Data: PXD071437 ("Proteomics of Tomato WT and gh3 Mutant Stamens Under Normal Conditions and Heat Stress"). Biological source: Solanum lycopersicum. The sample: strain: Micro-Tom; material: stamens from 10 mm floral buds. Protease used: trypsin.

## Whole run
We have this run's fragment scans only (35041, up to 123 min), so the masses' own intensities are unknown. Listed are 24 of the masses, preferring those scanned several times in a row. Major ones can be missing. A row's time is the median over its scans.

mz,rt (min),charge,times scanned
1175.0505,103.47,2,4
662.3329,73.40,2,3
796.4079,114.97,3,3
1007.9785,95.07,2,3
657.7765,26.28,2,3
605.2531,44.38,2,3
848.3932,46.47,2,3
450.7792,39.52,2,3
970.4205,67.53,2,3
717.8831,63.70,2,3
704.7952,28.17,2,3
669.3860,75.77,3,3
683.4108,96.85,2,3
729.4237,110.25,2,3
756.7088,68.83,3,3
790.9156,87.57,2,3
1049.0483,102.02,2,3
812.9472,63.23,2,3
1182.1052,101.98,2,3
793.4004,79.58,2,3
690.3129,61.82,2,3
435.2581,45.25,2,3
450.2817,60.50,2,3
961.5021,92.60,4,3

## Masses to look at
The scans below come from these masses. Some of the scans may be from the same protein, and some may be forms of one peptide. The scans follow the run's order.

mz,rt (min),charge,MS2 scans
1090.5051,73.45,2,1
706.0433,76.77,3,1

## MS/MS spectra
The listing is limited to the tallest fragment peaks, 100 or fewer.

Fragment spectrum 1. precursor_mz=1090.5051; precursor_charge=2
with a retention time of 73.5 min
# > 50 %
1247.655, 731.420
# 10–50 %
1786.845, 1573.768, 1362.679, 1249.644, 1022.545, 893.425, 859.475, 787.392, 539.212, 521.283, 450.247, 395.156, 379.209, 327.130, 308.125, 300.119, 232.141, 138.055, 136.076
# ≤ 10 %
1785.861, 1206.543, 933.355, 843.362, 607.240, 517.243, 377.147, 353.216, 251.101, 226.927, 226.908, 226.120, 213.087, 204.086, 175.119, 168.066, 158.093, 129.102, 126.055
Identified fragments: Y immonium = 136.076; y1-NH3 = 158.093; y1 = 175.119; internal PD = 213.087; internal PQ = 226.120; y2 = 232.141; internal YS = 251.101; internal SPD = 300.119; b3 = 308.125; internal DPN = 327.130; internal PLAA = 353.216; b4-H2O = 377.147; y3 = 379.209; b4 = 395.156; y4 = 450.247; internal PQYQ = 517.243; y5 = 521.283; internal PDPND = 539.212; b6 = 607.240; y7 = 731.420; y14++ = 787.392; y8 = 859.475; y16++ = 893.425; b9 = 933.355; y9 = 1022.545; y11 = 1247.655; y12 = 1362.679; y14 = 1573.768; y16 = 1785.861
Interpretation: SGYSPDPNDPQYQPLAAFGR [firm]
Protein: Cleft lip and palate associated transmembrane protein (LOC101245548, A0A3Q7GR21)

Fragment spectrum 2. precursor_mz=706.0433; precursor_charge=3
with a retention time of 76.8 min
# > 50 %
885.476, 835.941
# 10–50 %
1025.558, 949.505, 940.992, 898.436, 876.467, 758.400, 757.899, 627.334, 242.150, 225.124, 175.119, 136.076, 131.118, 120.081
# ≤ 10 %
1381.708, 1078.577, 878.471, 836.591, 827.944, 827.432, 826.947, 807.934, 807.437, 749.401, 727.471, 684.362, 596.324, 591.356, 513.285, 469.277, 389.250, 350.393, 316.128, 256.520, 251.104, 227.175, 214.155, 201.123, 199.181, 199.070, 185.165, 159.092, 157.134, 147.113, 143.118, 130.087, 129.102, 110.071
Identified fragments: nothing assigned
Interpretation: no peptide assigned

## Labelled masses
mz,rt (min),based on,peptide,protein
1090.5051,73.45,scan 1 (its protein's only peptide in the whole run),SGYSPDPNDPQYQPLAAFGR,Cleft lip and palate associated transmembrane protein (A0A3Q7GR21) (rests on one peptide)
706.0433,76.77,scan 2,unknown,-